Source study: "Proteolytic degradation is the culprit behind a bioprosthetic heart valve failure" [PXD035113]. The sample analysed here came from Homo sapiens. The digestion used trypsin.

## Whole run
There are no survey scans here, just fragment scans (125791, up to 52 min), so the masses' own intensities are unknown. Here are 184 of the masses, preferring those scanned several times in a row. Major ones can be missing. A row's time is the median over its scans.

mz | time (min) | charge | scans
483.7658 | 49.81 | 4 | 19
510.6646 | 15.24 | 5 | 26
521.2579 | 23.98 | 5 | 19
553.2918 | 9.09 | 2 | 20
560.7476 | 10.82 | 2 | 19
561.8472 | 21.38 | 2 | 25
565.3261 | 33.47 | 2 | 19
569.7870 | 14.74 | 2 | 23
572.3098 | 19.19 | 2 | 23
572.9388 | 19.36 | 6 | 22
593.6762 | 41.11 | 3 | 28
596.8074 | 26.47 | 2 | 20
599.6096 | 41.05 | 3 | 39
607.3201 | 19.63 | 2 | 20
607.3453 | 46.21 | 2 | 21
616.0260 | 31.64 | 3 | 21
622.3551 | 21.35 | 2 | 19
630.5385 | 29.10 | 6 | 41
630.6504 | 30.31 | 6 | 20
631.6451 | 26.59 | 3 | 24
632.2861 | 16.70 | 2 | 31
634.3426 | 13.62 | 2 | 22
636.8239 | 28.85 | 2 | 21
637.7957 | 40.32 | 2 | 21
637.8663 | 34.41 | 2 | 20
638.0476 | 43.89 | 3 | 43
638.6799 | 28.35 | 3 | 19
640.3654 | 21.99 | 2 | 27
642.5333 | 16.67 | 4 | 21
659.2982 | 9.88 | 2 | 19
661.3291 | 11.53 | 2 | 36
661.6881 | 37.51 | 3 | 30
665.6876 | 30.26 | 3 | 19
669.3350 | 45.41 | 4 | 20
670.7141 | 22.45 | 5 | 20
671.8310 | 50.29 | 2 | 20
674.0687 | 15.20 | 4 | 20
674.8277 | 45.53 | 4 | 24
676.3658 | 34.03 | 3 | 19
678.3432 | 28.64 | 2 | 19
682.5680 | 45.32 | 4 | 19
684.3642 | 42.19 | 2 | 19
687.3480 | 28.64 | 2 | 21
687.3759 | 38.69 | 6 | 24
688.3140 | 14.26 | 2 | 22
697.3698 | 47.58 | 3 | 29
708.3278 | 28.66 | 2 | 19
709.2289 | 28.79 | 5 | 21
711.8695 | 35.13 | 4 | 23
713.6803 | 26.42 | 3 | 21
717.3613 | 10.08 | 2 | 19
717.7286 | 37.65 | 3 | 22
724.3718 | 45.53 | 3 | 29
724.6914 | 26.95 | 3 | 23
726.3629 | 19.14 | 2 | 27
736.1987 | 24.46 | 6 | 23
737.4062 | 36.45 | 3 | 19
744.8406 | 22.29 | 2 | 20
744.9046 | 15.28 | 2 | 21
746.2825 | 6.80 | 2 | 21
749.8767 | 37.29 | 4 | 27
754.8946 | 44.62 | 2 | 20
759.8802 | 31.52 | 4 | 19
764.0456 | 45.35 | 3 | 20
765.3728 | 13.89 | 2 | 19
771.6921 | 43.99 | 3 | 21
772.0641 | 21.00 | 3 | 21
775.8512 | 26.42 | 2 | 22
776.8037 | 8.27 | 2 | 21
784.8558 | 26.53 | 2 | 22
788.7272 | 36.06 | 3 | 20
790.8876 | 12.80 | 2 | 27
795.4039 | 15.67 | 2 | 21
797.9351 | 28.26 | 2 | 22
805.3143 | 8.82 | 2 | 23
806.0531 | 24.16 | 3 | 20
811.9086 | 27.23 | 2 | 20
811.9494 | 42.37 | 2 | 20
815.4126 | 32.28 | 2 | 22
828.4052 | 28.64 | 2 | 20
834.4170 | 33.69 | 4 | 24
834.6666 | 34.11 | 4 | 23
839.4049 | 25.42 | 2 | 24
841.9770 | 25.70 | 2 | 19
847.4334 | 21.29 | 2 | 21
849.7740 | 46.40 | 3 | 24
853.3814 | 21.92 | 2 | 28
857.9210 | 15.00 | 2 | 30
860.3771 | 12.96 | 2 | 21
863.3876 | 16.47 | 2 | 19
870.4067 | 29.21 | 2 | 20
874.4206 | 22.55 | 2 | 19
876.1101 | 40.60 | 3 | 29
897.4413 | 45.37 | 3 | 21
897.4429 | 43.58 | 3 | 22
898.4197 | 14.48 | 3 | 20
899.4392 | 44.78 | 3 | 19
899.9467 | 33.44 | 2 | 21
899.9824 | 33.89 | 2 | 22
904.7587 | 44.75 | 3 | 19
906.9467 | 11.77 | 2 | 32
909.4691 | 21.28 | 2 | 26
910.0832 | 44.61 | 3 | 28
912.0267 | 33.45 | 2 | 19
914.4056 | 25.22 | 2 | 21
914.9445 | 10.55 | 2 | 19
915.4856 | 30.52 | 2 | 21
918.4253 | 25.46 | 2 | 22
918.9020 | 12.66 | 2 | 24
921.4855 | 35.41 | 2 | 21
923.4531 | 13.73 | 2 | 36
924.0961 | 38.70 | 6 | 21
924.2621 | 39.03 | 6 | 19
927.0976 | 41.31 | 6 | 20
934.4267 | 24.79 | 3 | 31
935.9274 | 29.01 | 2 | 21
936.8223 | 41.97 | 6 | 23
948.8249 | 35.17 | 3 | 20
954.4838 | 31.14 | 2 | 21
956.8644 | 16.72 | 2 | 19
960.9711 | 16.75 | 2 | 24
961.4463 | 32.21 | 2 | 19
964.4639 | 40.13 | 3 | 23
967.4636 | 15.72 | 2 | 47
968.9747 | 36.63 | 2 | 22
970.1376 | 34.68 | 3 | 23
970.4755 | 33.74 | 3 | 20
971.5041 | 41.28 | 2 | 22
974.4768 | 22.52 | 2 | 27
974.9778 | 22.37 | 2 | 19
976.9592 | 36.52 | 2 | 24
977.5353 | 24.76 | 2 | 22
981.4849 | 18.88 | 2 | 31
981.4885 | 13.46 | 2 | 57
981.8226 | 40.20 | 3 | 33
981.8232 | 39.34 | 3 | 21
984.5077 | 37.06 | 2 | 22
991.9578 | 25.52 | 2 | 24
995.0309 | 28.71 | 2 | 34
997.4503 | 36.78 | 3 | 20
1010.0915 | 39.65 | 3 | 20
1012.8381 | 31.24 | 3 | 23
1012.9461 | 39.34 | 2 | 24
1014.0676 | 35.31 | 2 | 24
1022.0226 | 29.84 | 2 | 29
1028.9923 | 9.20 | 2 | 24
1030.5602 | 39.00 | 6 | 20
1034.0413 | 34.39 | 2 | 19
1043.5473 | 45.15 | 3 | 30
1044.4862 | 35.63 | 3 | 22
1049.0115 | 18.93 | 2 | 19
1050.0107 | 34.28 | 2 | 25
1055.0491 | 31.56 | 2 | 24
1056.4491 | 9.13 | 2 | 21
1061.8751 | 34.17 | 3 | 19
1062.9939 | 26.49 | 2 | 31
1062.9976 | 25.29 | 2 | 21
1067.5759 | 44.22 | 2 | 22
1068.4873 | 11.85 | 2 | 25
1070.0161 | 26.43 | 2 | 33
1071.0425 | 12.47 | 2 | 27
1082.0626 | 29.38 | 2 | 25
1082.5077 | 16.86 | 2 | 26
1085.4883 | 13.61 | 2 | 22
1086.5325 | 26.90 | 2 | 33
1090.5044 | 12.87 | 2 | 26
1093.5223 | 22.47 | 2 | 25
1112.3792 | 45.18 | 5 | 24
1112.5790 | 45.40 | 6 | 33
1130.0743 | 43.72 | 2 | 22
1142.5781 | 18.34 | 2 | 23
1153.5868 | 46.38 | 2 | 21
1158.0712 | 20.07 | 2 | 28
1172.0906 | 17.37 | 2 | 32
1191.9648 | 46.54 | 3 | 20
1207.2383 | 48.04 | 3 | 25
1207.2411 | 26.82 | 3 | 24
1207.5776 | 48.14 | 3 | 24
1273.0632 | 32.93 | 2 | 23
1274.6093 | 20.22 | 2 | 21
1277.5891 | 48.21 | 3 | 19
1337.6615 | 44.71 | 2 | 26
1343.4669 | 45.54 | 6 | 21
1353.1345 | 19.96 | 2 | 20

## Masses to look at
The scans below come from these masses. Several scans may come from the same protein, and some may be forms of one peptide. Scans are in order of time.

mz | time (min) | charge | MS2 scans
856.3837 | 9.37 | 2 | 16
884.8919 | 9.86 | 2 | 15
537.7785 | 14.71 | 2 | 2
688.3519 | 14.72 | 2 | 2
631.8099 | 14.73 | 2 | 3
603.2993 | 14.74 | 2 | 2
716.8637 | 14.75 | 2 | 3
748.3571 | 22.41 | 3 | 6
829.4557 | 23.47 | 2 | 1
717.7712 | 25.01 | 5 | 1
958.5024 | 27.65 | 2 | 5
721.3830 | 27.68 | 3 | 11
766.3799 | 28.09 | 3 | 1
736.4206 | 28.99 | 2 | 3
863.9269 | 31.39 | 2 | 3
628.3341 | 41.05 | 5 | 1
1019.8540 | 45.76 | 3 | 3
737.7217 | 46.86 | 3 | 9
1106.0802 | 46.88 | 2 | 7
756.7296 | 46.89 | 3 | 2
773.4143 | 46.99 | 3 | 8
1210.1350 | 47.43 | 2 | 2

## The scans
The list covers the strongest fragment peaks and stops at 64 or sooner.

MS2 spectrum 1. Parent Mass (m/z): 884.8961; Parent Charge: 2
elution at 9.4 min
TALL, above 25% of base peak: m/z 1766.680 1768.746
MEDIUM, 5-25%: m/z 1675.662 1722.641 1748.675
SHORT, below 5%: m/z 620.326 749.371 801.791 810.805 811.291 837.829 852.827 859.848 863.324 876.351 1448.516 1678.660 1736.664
Assigned peaks:
620.326 y(6)
749.371 y(7) +E
Possible peptides:
#1 [+57.0215]-SYSC[+57.0215]QVTHEGSTVEK (long shot)
#2 SYSC[+57.0215]QVTH[+57.0215]EGSTVEK (long shot)
Positional isomers that this scan does not fully resolve.
Protein: Immunoglobulin lambda constant 2 (IGLC2, P0DOY2) (or a close relative), if the peptide is right

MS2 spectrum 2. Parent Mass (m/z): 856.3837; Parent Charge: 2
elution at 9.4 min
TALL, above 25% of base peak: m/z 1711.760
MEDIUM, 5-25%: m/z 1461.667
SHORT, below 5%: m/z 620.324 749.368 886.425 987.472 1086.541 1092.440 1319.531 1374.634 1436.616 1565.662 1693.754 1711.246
Assigned peaks:
620.324 y(6)
749.368 y(7) +E
886.425 y(8) +H
987.472 y(9) +T
1086.541 y(10) +V
1374.634 y(12) +C[+57.0215]Q
1461.667 y(13) +S
1092.440 b(9)
1436.616 b(13)
1565.662 b(14) +E
1319.531 b(12)-H2O
1711.760 p
Possible peptides:
#1 SYSC[+57.0215]QVTHEGSTVEK (near certain)
Protein: Immunoglobulin lambda constant 2 (IGLC2, P0DOY2) (or a close relative)

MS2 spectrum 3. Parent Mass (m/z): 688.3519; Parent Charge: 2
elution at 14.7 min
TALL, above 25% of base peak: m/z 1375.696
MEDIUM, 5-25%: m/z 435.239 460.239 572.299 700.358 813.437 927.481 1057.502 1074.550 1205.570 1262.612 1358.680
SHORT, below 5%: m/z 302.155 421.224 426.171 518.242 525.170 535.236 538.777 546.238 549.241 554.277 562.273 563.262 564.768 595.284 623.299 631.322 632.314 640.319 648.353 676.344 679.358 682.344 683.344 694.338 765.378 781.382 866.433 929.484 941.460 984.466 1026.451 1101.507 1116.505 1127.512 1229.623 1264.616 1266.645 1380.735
Assigned peaks:
435.239 y(3) +C[+57.0215]KK
572.299 y(4) +H
700.358 y(5) +Q
813.437 y(6) +I
927.481 y(7) +N
1074.550 y(8) +F
1205.570 y(9) +M
1262.612 y(10) +G
302.155 b(3) +LGM
563.262 b(5) +FN
676.344 b(6) +I
941.460 b(8) +QH
1101.507 b(9) +C[+57.0215]
623.299 y(10)-NH3²⁺
546.238 b(5)-NH3
648.353 a(6)
679.358 p-H2O²⁺
1375.696 p
Possible peptides:
#1 LGMFNIQHC[+57.0215]KK (near certain)
Protein: Alpha-1-antitrypsin (SERPINA1, P01009)
Further peaks fit a co-eluting peptide: TFTC[+57.0215]TAAYPESK (2+, m/z 688.31): y(4) 460.239, y(6) 694.338, y(7) 765.378, y(9) 1026.451

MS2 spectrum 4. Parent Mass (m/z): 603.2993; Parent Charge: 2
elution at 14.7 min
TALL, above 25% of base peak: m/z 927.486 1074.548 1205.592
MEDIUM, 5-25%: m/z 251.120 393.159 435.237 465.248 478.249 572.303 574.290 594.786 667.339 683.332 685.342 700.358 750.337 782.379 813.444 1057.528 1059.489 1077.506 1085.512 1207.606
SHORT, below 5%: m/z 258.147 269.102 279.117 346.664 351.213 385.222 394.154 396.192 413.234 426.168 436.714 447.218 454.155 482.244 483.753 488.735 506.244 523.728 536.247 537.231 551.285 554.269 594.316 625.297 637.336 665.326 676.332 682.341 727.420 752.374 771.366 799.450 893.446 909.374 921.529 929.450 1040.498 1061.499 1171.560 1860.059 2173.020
Compared with scan 3, the neutral mass is about 170.11 Da lighter. The peaks in common include scan 3's y(3), y(4), y(5), y(6), y(7) and y(8). Shifted by that mass: that scan's b(5) to 393.159 (b(3) here), b(6) to 506.244 (b(4) here), b(8) to 771.366 (b(6) here).
Assigned peaks:
435.237 y(3) +C[+57.0215]KK
572.303 y(4) +H
700.358 y(5) +Q
813.444 y(6) +I
927.486 y(7) +N
1074.548 y(8) +F
279.117 b(2) +MF
393.159 b(3) +N
506.244 b(4) +I
771.366 b(6) +QH
1059.489 b(8) +C[+57.0215]K
683.332 y(5)-NH3
1057.528 y(8)-NH3
251.120 a(2)
478.249 a(4)
594.786 p-NH3²⁺
1205.592 p
Possible peptides:
#1 MFNIQHC[+57.0215]KK (near certain)
Protein: Alpha-1-antitrypsin (SERPINA1, P01009)

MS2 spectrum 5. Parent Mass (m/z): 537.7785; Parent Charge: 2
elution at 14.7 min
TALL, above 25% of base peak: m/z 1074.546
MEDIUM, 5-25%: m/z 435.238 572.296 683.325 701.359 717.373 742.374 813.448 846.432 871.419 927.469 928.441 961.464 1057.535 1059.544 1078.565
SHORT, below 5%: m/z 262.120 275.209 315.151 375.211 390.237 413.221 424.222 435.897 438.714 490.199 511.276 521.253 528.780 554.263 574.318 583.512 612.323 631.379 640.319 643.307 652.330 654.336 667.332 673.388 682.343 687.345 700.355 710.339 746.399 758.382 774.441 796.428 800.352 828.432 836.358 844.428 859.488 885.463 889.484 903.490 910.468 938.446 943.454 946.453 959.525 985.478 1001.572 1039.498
Compared with scan 4, the neutral mass is about 131.04 Da lighter. Shared peaks include that scan's y(3), y(4), y(5), y(6) and y(7). Moved by the same mass: scan 4's b(3) to 262.120 (b(2) here), b(6) to 640.319 (b(5) here), b(8) to 928.441 (b(7) here).
Assigned peaks:
275.209 y(2) +KK
435.238 y(3) +C[+57.0215]
572.296 y(4) +H
700.355 y(5) +Q
813.448 y(6) +I
927.469 y(7) +N
262.120 b(2) +FN
640.319 b(5) +IQH
800.352 b(6) +C[+57.0215]
928.441 b(7) +K
683.325 y(5)-NH3
796.428 y(6)-NH3
910.468 y(7)-NH3
612.323 a(5)
528.780 p-H2O²⁺
1074.546 p
Possible peptides:
#1 FNIQHC[+57.0215]KK (near certain)
Protein: Alpha-1-antitrypsin (SERPINA1, P01009)

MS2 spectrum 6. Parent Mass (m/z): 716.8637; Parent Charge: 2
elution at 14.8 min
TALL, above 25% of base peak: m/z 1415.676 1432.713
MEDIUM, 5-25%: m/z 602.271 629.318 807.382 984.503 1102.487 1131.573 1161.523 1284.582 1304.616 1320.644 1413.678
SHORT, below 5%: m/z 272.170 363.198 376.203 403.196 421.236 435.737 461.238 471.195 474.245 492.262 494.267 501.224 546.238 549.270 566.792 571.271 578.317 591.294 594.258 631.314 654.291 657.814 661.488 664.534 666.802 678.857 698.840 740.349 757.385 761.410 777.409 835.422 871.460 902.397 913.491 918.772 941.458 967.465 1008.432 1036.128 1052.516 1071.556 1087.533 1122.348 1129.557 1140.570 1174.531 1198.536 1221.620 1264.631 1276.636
Against scan 3, this peptide measures about 57.02 Da heavier. Recurring here: that scan's b(8). Shifted by that mass: scan 3's y(3) to 492.262, y(4) to 629.318, y(5) to 757.385, y(7) to 984.503, y(8) to 1131.573.
Assigned peaks:
492.262 y(3) +C[+57.0215]K[+57.0215]K
629.318 y(4) +H
757.385 y(5) +Q
435.737 y(6)²⁺ +I
984.503 y(7) +N
1131.573 y(8) +F
941.458 b(8)
740.349 y(5)-NH3
967.465 y(7)-NH3
546.238 b(5)-NH3
1432.713 p
Possible peptides:
#1 LGMFNIQHC[+57.0215]K[+57.0215]K (likely)
#2 LGMFNIQHC[+57.0215]KK[+57.0215] (long shot)
Positional isomers that this scan does not fully resolve.
Protein: Alpha-1-antitrypsin (SERPINA1, P01009), if the peptide is right

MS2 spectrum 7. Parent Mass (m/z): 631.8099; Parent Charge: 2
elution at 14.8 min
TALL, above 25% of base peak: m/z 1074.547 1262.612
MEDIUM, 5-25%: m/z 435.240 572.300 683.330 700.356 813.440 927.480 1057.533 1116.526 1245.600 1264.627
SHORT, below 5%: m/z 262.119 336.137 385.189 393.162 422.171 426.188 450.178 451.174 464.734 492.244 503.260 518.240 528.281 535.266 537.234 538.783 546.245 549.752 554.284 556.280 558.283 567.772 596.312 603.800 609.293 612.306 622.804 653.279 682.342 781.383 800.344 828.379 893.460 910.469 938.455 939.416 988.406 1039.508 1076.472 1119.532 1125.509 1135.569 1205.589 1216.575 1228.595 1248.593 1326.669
Relative to scan 4, this peptide measures about 57.02 Da heavier. Recurring here: that scan's y(3), y(4), y(5), y(6), y(7) and y(8). Moved by the same mass: that scan's b(2) to 336.137 (b(3) here), b(3) to 450.178 (b(4) here), b(6) to 828.379 (b(7) here).
Assigned peaks:
435.240 y(3) +C[+57.0215]KK
572.300 y(4) +H
700.356 y(5) +Q
813.440 y(6) +I
927.480 y(7) +N
1074.547 y(8) +F
1205.589 y(9) +M
336.137 b(3) +GMF
450.178 b(4) +N
828.379 b(7) +IQH
988.406 b(8) +C[+57.0215]
554.284 y(4)-H2O
683.330 y(5)-NH3
1057.533 y(8)-NH3
546.245 b(5)-NH3
549.752 b(9)-H2O²⁺
622.804 p-H2O²⁺
1262.612 p
262.119 internal FN
426.188 internal HC[+57.0215]K
503.260 internal FNIQ
Possible peptides:
#1 GMFNIQHC[+57.0215]KK (near certain)
Protein: Alpha-1-antitrypsin (SERPINA1, P01009)

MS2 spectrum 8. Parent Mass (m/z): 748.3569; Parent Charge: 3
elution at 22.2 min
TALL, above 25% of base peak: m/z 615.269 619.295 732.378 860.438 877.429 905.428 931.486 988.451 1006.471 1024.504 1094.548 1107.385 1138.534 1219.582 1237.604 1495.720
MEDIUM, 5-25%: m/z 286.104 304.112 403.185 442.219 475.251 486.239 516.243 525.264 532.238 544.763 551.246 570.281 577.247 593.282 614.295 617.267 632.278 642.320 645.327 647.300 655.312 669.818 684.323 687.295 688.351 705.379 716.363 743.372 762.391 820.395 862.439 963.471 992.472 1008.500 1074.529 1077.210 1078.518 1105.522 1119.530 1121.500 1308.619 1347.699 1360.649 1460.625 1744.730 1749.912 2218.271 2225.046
Assigned peaks:
705.379 y(6)
820.395 y(7) +D
877.429 y(8) +G
1024.504 y(9) +F
1138.534 y(10) +N
1237.604 y(11) +V
619.295 y(11)²⁺
669.818 y(12)²⁺ +T
743.372 y(13)²⁺ +F
905.428 b(7)
1006.471 b(8) +T
1105.522 b(9) +V
1219.582 b(10) +N
688.351 y(6)-NH3
1121.500 y(10)-NH3
988.451 b(8)-H2O
Possible peptides:
#1 LYH[+57.0215]SEAFTVNFGDTEEAKK (long shot)
#2 LYHSE[+57.0215]AFTVNFGDTEEAKK (long shot)
Positional isomers that this scan does not fully resolve.
Protein: Alpha-1-antitrypsin (SERPINA1, P01009), if the peptide is right

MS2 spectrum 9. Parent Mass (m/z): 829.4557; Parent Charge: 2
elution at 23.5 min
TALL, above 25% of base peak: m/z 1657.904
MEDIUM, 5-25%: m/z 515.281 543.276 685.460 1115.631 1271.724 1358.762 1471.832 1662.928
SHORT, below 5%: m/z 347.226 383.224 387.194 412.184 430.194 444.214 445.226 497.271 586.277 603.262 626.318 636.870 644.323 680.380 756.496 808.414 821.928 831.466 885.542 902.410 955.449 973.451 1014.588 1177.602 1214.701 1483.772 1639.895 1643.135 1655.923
Assigned peaks:
347.226 y(3) +LSK
685.460 y(6) +PLK
756.496 y(7) +A
885.542 y(8) +E
1014.588 y(9) +E
1115.631 y(10) +T
1214.701 y(11) +V
1271.724 y(12) +G
1358.762 y(13) +S
1471.832 y(14) +L
387.194 b(4)
444.214 b(5) +G
543.276 b(6) +V
644.323 b(7) +T
902.410 b(9) +EE
973.451 b(10) +A
626.318 b(7)-H2O
955.449 b(10)-H2O
515.281 a(6)
1657.904 p
Possible peptides:
#1 ADLSGVTEEAPLKLSK (near certain)
Protein: Alpha-1-antitrypsin (SERPINA1, P01009)

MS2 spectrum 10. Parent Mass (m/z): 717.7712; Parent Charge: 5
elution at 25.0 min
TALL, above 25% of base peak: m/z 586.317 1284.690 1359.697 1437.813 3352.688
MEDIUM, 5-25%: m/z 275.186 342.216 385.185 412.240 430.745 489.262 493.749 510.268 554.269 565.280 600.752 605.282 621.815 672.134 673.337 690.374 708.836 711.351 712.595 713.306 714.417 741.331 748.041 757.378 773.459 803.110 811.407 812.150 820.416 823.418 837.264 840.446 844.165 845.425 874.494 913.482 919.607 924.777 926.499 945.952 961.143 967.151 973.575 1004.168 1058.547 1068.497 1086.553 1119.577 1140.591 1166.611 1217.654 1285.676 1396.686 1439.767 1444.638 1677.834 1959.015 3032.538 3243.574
Assigned peaks: none
Possible peptides: no peptide assigned

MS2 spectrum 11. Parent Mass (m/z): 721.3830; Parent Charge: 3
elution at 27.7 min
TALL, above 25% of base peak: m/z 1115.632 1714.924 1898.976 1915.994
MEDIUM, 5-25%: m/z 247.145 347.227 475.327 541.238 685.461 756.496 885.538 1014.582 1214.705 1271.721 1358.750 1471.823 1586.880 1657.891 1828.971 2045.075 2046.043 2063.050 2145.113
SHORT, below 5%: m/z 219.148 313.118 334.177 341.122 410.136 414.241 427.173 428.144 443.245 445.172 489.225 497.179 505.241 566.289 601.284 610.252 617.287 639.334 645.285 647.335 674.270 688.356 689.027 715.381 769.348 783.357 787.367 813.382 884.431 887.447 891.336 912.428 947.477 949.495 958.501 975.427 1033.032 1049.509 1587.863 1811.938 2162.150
Relative to scan 9, the neutral mass is about 504.23 Da heavier. Recurring here: scan 9's y(7), y(8), y(9), y(10), y(11), y(12), y(13) and y(14).
Assigned peaks:
347.227 y(3) +LSK
475.327 y(4) +K
685.461 y(6) +PL
756.496 y(7) +A
885.538 y(8) +E
1014.582 y(9) +E
1115.632 y(10) +T
1214.705 y(11) +V
1271.721 y(12) +G
1358.750 y(13) +S
1471.823 y(14) +L
1586.880 y(15) +D
1657.891 y(16) +A
1714.924 y(17) +G
1828.971 y(18) +N
1915.994 y(19) +S
958.501 y(19)²⁺
639.334 y(19)³⁺
2063.050 y(20) +F
688.356 y(20)³⁺
247.145 b(2) +VF
334.177 b(3) +S
505.241 b(5) +NG
1811.938 y(18)-NH3
1898.976 y(19)-NH3
949.495 y(19)-H2O²⁺
2045.075 y(20)-H2O
2046.043 y(20)-NH3
674.270 b(7)-NH3
787.367 b(8)-NH3
219.148 a(2)
715.381 p-H2O³⁺
Possible peptides:
#1 VFSNGADLSGVTEEAPLKLSK (near certain)
Protein: Alpha-1-antitrypsin (SERPINA1, P01009)

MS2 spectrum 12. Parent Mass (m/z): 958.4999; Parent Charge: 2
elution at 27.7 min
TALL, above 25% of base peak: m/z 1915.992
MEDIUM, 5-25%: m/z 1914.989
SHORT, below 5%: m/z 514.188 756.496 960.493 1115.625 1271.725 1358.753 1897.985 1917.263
Compared with scan 11, the neutral mass is about 246.14 Da lighter. Shared peaks include scan 11's y(7), y(10), y(12) and y(13).
Assigned peaks:
756.496 y(7)
1115.625 y(10) +TEE
1271.725 y(12) +GV
1358.753 y(13) +S
1915.992 p
Possible peptides:
#1 SNGADLSGVTEEAPLKLSK (toss-up)
Protein: Alpha-1-antitrypsin (SERPINA1, P01009), if the peptide is right

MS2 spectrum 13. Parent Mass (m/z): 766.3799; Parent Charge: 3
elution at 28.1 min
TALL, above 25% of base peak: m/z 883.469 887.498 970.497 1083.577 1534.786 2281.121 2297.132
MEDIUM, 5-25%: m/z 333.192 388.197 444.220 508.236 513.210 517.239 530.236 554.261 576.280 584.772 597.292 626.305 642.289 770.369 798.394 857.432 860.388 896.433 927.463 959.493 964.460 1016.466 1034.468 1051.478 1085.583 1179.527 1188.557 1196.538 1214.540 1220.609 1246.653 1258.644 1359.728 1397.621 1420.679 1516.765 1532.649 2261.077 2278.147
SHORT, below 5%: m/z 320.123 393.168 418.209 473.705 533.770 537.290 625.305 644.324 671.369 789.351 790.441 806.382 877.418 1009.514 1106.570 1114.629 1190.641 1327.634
Assigned peaks:
333.192 y(2) +WK
770.369 y(6)
883.469 y(7) +L
970.497 y(8) +S
1083.577 y(9) +L
1246.653 y(10) +Y
927.463 y(16)²⁺
806.382 b(7)
877.418 b(8) +A
964.460 b(9) +S
1051.478 b(10) +S
1214.540 b(11) +Y
1327.634 b(12) +L
444.220 y(3)-NH3
554.261 b(5)-H2O
789.351 b(7)-NH3
860.388 b(8)-NH3
1034.468 b(10)-NH3
517.239 b(10)-H2O²⁺
1196.538 b(11)-H2O
1397.621 b(13)-NH3
2297.132 p
Possible peptides:
#1 QSNNKYAASSYLSLT[-18.0106]PEQWK (toss-up)
#2 QSNNKYAASSYLSLTPE[-18.0106]QWK (long shot)
Positional isomers that this scan does not fully resolve.
Protein: Immunoglobulin lambda constant 2 (IGLC2, P0DOY2) (or a close relative)

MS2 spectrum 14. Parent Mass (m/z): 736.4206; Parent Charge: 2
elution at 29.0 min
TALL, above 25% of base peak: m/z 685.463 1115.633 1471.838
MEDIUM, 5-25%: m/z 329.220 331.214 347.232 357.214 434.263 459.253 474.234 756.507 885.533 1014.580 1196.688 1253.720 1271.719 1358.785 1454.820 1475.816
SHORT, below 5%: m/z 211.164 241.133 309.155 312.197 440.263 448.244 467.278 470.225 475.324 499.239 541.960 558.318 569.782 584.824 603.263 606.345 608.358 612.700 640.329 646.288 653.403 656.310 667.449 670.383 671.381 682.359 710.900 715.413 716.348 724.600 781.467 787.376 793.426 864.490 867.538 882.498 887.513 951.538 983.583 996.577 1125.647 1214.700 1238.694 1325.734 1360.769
Against scan 9, the neutral mass is about 186.07 Da lighter. Recurring here: scan 9's y(3), y(6), y(7), y(8), y(9), y(10), y(11) and y(12). Moved by the same mass: that scan's b(6) to 357.214 (b(4) here), b(9) to 716.348 (b(7) here), b(10) to 787.376 (b(8) here).
Assigned peaks:
347.232 y(3) +LSK
475.324 y(4) +K
685.463 y(6) +PL
756.507 y(7) +A
885.533 y(8) +E
1014.580 y(9) +E
1115.633 y(10) +T
558.318 y(10)²⁺
1214.700 y(11) +V
1271.719 y(12) +G
357.214 b(4)
716.348 b(7) +TEE
787.376 b(8) +A
1238.694 b(12)
1325.734 b(13) +S
329.220 y(3)-H2O
667.449 y(6)-H2O
867.538 y(8)-H2O
434.263 y(8)-H2O²⁺
996.577 y(9)-H2O
1196.688 y(11)-H2O
1253.720 y(12)-H2O
1471.838 p
Possible peptides:
#1 LSGVTEEAPLKLSK (near certain)
Protein: Alpha-1-antitrypsin (SERPINA1, P01009)

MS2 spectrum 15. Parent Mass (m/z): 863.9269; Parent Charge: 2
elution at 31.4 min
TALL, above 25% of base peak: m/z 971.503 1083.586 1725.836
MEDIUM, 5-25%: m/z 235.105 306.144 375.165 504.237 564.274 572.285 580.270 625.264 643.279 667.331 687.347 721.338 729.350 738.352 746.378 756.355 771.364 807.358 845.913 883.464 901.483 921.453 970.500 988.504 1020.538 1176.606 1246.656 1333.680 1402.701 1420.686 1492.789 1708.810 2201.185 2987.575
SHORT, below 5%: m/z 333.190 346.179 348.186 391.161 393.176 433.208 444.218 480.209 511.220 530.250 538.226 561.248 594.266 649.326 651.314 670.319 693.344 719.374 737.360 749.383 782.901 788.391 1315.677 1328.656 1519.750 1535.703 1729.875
Assigned peaks: none
Possible peptides: not identified

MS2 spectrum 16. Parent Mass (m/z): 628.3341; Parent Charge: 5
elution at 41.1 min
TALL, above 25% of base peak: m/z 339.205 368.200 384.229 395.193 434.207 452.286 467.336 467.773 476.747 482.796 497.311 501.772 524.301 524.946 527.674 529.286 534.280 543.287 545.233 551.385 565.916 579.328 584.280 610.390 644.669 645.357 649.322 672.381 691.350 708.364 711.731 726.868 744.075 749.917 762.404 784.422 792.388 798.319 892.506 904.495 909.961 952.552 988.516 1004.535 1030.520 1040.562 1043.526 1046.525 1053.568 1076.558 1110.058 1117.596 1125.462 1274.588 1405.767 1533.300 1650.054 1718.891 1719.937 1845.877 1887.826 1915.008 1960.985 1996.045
Assigned peaks: none
Possible peptides: unassigned

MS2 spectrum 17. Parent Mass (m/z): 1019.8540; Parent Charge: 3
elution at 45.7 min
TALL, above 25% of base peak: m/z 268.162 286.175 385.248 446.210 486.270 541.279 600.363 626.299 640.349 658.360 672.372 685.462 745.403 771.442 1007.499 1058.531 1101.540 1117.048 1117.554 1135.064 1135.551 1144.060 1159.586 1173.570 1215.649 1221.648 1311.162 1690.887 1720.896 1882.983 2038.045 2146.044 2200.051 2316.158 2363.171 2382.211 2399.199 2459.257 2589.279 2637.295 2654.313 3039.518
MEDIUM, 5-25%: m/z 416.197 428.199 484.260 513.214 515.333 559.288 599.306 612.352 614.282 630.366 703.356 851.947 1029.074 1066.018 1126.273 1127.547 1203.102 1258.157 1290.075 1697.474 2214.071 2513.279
Assigned peaks:
1144.060 y(20)²⁺
2513.279 y(22) +LI
286.175 b(3) +ATL
385.248 b(4) +V
658.360 b(6) +C[+57.0215]L
771.442 b(7) +I
1135.064 y(20)-H2O²⁺
1135.551 y(20)-NH3²⁺
2382.211 y(21)-H2O
268.162 b(3)-H2O
640.349 b(6)-H2O
630.366 a(6)
Possible peptides:
#1 ATLVC[+57.0215]LISDFYPGAVTVAWKADSSPVK[+162.0528] (long shot)
Protein: Immunoglobulin lambda constant 2 (IGLC2, P0DOY2) (or a close relative), if the peptide is right

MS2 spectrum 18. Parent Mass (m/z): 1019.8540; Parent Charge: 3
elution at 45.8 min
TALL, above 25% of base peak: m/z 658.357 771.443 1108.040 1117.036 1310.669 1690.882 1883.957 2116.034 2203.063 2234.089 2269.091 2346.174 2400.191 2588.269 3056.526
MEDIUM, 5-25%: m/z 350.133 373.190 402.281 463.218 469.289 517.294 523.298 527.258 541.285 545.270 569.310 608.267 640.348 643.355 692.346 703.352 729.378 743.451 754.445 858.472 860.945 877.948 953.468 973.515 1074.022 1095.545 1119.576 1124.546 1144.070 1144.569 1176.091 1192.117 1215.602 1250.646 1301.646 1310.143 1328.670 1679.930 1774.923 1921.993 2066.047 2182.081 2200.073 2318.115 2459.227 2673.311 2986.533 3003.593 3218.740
Assigned peaks: none
Possible peptides: no confident match

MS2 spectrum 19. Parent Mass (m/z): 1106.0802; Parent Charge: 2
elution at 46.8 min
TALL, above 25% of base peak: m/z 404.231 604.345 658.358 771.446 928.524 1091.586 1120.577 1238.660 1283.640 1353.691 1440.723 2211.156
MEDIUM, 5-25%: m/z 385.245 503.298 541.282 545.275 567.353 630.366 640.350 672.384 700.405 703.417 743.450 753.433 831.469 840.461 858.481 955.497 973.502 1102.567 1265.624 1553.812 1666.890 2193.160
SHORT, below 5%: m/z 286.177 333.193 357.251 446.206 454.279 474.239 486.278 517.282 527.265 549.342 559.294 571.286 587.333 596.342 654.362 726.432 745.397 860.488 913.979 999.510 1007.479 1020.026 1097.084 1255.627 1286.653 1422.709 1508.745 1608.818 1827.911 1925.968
Assigned peaks:
333.193 y(2) +WK
404.231 y(3) +A
503.298 y(4) +V
604.345 y(5) +T
703.417 y(6) +V
831.469 y(8) +GA
928.524 y(9) +P
1091.586 y(10) +Y
1238.660 y(11) +F
1353.691 y(12) +D
1440.723 y(13) +S
1553.812 y(14) +I
1666.890 y(15) +L
913.979 y(16)²⁺ +C[+57.0215]
1925.968 y(17) +V
1020.026 y(18)²⁺ +L
286.177 b(3) +ATL
385.245 b(4) +V
545.275 b(5) +C[+57.0215]
658.358 b(6) +L
771.446 b(7) +I
858.481 b(8) +S
973.502 b(9) +D
1120.577 b(10) +F
1283.640 b(11) +Y
1508.745 b(14) +PGA
486.278 y(4)-NH3
1422.709 y(13)-H2O
527.265 b(5)-H2O
640.350 b(6)-H2O
753.433 b(7)-H2O
840.461 b(8)-H2O
955.497 b(9)-H2O
1102.567 b(10)-H2O
1265.624 b(11)-H2O
357.251 a(4)
517.282 a(5)
630.366 a(6)
743.450 a(7)
1097.084 p-H2O²⁺
2211.156 p
474.239 internal TLVC[+57.0215]
Possible peptides:
#1 ATLVC[+57.0215]LISDFYPGAVTVAWK (near certain)
Protein: Immunoglobulin lambda constant 2 (IGLC2, P0DOY2) (or a close relative)

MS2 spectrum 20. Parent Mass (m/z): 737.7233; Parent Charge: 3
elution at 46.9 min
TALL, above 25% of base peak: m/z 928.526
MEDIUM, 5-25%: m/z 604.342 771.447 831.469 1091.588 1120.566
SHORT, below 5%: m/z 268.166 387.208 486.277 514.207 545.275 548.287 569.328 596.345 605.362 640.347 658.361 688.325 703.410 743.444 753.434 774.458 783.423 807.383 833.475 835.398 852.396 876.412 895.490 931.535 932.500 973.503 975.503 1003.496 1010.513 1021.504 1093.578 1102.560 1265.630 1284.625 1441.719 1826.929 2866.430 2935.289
The same neutral mass as scan 19, at another charge and at about the same time. Recurring here: that scan's b(7), b(9), b(10), y(5), y(6), y(8), y(9) and y(10).
Assigned peaks:
604.342 y(5)
703.410 y(6) +V
774.458 y(7) +A
831.469 y(8) +G
928.526 y(9) +P
1091.588 y(10) +Y
1826.929 y(16)
545.275 b(5)
658.361 b(6) +L
771.447 b(7) +I
973.503 b(9) +SD
1120.566 b(10) +F
387.208 y(3)-NH3
486.277 y(4)-NH3
268.166 b(3)-H2O
640.347 b(6)-H2O
753.434 b(7)-H2O
1102.560 b(10)-H2O
1265.630 b(11)-H2O
743.444 a(7)
Possible peptides:
#1 ATLVC[+57.0215]LISDFYPGAVTVAWK (near certain)
Protein: Immunoglobulin lambda constant 2 (IGLC2, P0DOY2) (or a close relative)

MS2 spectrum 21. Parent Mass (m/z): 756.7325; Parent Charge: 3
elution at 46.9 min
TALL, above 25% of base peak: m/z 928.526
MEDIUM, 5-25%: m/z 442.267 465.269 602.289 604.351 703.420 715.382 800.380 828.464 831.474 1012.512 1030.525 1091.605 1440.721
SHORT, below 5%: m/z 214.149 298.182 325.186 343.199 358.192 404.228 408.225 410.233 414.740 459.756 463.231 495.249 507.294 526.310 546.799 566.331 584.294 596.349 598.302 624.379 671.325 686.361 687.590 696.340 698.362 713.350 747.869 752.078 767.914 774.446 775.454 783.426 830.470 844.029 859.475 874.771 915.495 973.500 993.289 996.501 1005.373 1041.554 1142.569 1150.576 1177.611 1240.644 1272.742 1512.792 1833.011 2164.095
Compared with scan 20, this peptide measures about 57.03 Da heavier. Recurring here: scan 20's y(5), y(6), y(7), y(8), y(9) and y(10). Moved by the same mass: that scan's b(5) to 602.289, b(6) to 715.382, b(7) to 828.464, b(9) to 1030.525, b(10) to 1177.611.
Assigned peaks:
404.228 y(3) +AWK
604.351 y(5) +TV
703.420 y(6) +V
774.446 y(7) +A
831.474 y(8) +G
928.526 y(9) +P
1091.605 y(10) +Y
1440.721 y(13) +SDF
343.199 b(3) +[+57.0215]-ATL
442.267 b(4) +V
602.289 b(5) +C[+57.0215]
715.382 b(6) +L
828.464 b(7) +I
915.495 b(8) +S
1030.525 b(9) +D
1177.611 b(10) +F
325.186 b(3)-H2O
584.294 b(5)-H2O
1012.512 b(9)-H2O
Possible peptides:
#1 [+57.0215]-ATLVC[+57.0215]LISDFYPGAVTVAWK (likely)
Protein: Immunoglobulin lambda constant 2 (IGLC2, P0DOY2) (or a close relative), if the peptide is right

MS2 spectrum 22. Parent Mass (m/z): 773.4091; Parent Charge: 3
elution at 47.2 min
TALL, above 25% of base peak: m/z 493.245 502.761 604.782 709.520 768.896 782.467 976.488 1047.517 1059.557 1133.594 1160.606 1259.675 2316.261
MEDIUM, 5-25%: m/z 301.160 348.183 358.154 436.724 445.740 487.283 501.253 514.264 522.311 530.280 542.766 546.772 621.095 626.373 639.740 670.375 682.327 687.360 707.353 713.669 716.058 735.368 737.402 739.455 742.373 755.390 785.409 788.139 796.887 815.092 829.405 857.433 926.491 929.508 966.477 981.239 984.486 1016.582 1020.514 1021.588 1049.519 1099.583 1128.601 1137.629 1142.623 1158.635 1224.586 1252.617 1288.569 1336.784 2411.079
Assigned peaks:
522.311 y(4)
782.467 y(6) +IF
1059.557 y(8) +NY
530.280 y(8)²⁺
1158.635 y(9) +V
358.154 b(3) +ELD
514.264 b(4) +R
829.405 b(7) +DTV
976.488 b(8) +F
1047.517 b(9) +A
1160.606 b(10) +L
1259.675 b(11) +V
687.360 b(12)²⁺ +N
768.896 b(13)²⁺ +Y
1049.519 b(17)-NH3²⁺
Possible peptides:
#1 ELDRDTVFALVNYIFFK[+43.0058]GK (toss-up)
#2 ELDRDTVFALVNYIFFKGK[+43.0058] (long shot)
Positional isomers that this scan does not fully resolve.
Protein: Alpha-1-antitrypsin (SERPINA1, P01009)

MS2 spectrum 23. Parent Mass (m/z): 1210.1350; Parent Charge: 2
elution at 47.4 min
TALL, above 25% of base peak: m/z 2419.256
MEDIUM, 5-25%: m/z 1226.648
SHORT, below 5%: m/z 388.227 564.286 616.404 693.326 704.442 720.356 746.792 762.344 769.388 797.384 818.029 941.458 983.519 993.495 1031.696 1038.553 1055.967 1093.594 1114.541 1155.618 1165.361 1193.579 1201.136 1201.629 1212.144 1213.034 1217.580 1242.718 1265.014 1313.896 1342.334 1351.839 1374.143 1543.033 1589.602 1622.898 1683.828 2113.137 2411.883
Assigned peaks:
983.519 y(9)
1155.618 y(11) +TA
1226.648 y(12) +A
1622.898 y(16)
797.384 b(7)
993.495 b(9) +PV
693.326 b(6)-NH3
769.388 a(7)
1201.136 p-H2O²⁺
1201.629 p-NH3²⁺
2419.256 p
Possible peptides:
#1 STNIFFSPVSIATAFAM[+15.9949]LSLGTK (toss-up)
Protein: Alpha-1-antitrypsin (SERPINA1, P01009), if the peptide is right

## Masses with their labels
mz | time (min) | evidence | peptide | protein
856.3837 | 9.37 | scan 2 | SYSC[+57.0215]QVTHEGSTVEK | IGLC2 (or a close relative)
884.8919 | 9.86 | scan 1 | [+57.0215]-SYSC[+57.0215]QVTHEGSTVEK (only a guess) | IGLC2 (or a close relative), if the peptide is right
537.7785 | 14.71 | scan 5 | FNIQHC[+57.0215]KK | SERPINA1
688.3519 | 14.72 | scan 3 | LGMFNIQHC[+57.0215]KK | SERPINA1
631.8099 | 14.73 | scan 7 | GMFNIQHC[+57.0215]KK | SERPINA1
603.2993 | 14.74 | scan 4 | MFNIQHC[+57.0215]KK | SERPINA1
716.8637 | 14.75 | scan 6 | LGMFNIQHC[+57.0215]K[+57.0215]K (uncertain) | SERPINA1, if the peptide is right
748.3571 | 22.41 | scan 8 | LYH[+57.0215]SEAFTVNFGDTEEAKK (only a guess) | SERPINA1, if the peptide is right
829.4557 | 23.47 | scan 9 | ADLSGVTEEAPLKLSK | SERPINA1
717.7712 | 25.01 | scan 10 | unlabelled | -
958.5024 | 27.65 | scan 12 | SNGADLSGVTEEAPLKLSK (uncertain) | SERPINA1, if the peptide is right
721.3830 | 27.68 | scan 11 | VFSNGADLSGVTEEAPLKLSK | SERPINA1
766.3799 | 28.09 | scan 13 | QSNNKYAASSYLSLT[-18.0106]PEQWK (site uncertain) | IGLC2 (or a close relative)
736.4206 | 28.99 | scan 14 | LSGVTEEAPLKLSK | SERPINA1
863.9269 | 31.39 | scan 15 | unlabelled | -
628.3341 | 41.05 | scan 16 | unlabelled | -
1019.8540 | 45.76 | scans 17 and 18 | ATLVC[+57.0215]LISDFYPGAVTVAWKADSSPVK[+162.0528] (only a guess) | IGLC2 (or a close relative), if the peptide is right
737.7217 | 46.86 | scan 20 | ATLVC[+57.0215]LISDFYPGAVTVAWK | IGLC2 (or a close relative)
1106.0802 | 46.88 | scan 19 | ATLVC[+57.0215]LISDFYPGAVTVAWK | IGLC2 (or a close relative)
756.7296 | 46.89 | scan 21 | [+57.0215]-ATLVC[+57.0215]LISDFYPGAVTVAWK (uncertain) | IGLC2 (or a close relative), if the peptide is right
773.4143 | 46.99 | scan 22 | ELDRDTVFALVNYIFFK[+43.0058]GK (site uncertain) | SERPINA1
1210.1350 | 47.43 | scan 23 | STNIFFSPVSIATAFAM[+15.9949]LSLGTK (uncertain) | SERPINA1, if the peptide is right

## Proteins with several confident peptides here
- Scans 2, 13, 19 and 20: 3 peptides of Immunoglobulin lambda constant 2 (IGLC2, P0DOY2). These scans cover residues 24-43, 61-80 and 84-98 of its 106 residues. Each could also come from a close relative. Scans 1, 17 and 21 may belong here too.
- Scans 3, 4, 5, 7, 9, 11, 14 and 22: 8 peptides of Alpha-1-antitrypsin (SERPINA1, P01009). These scans cover residues 199-217, 248-258 and 335-355 of its 418 residues. Scans 6, 8, 12 and 23 may belong here too.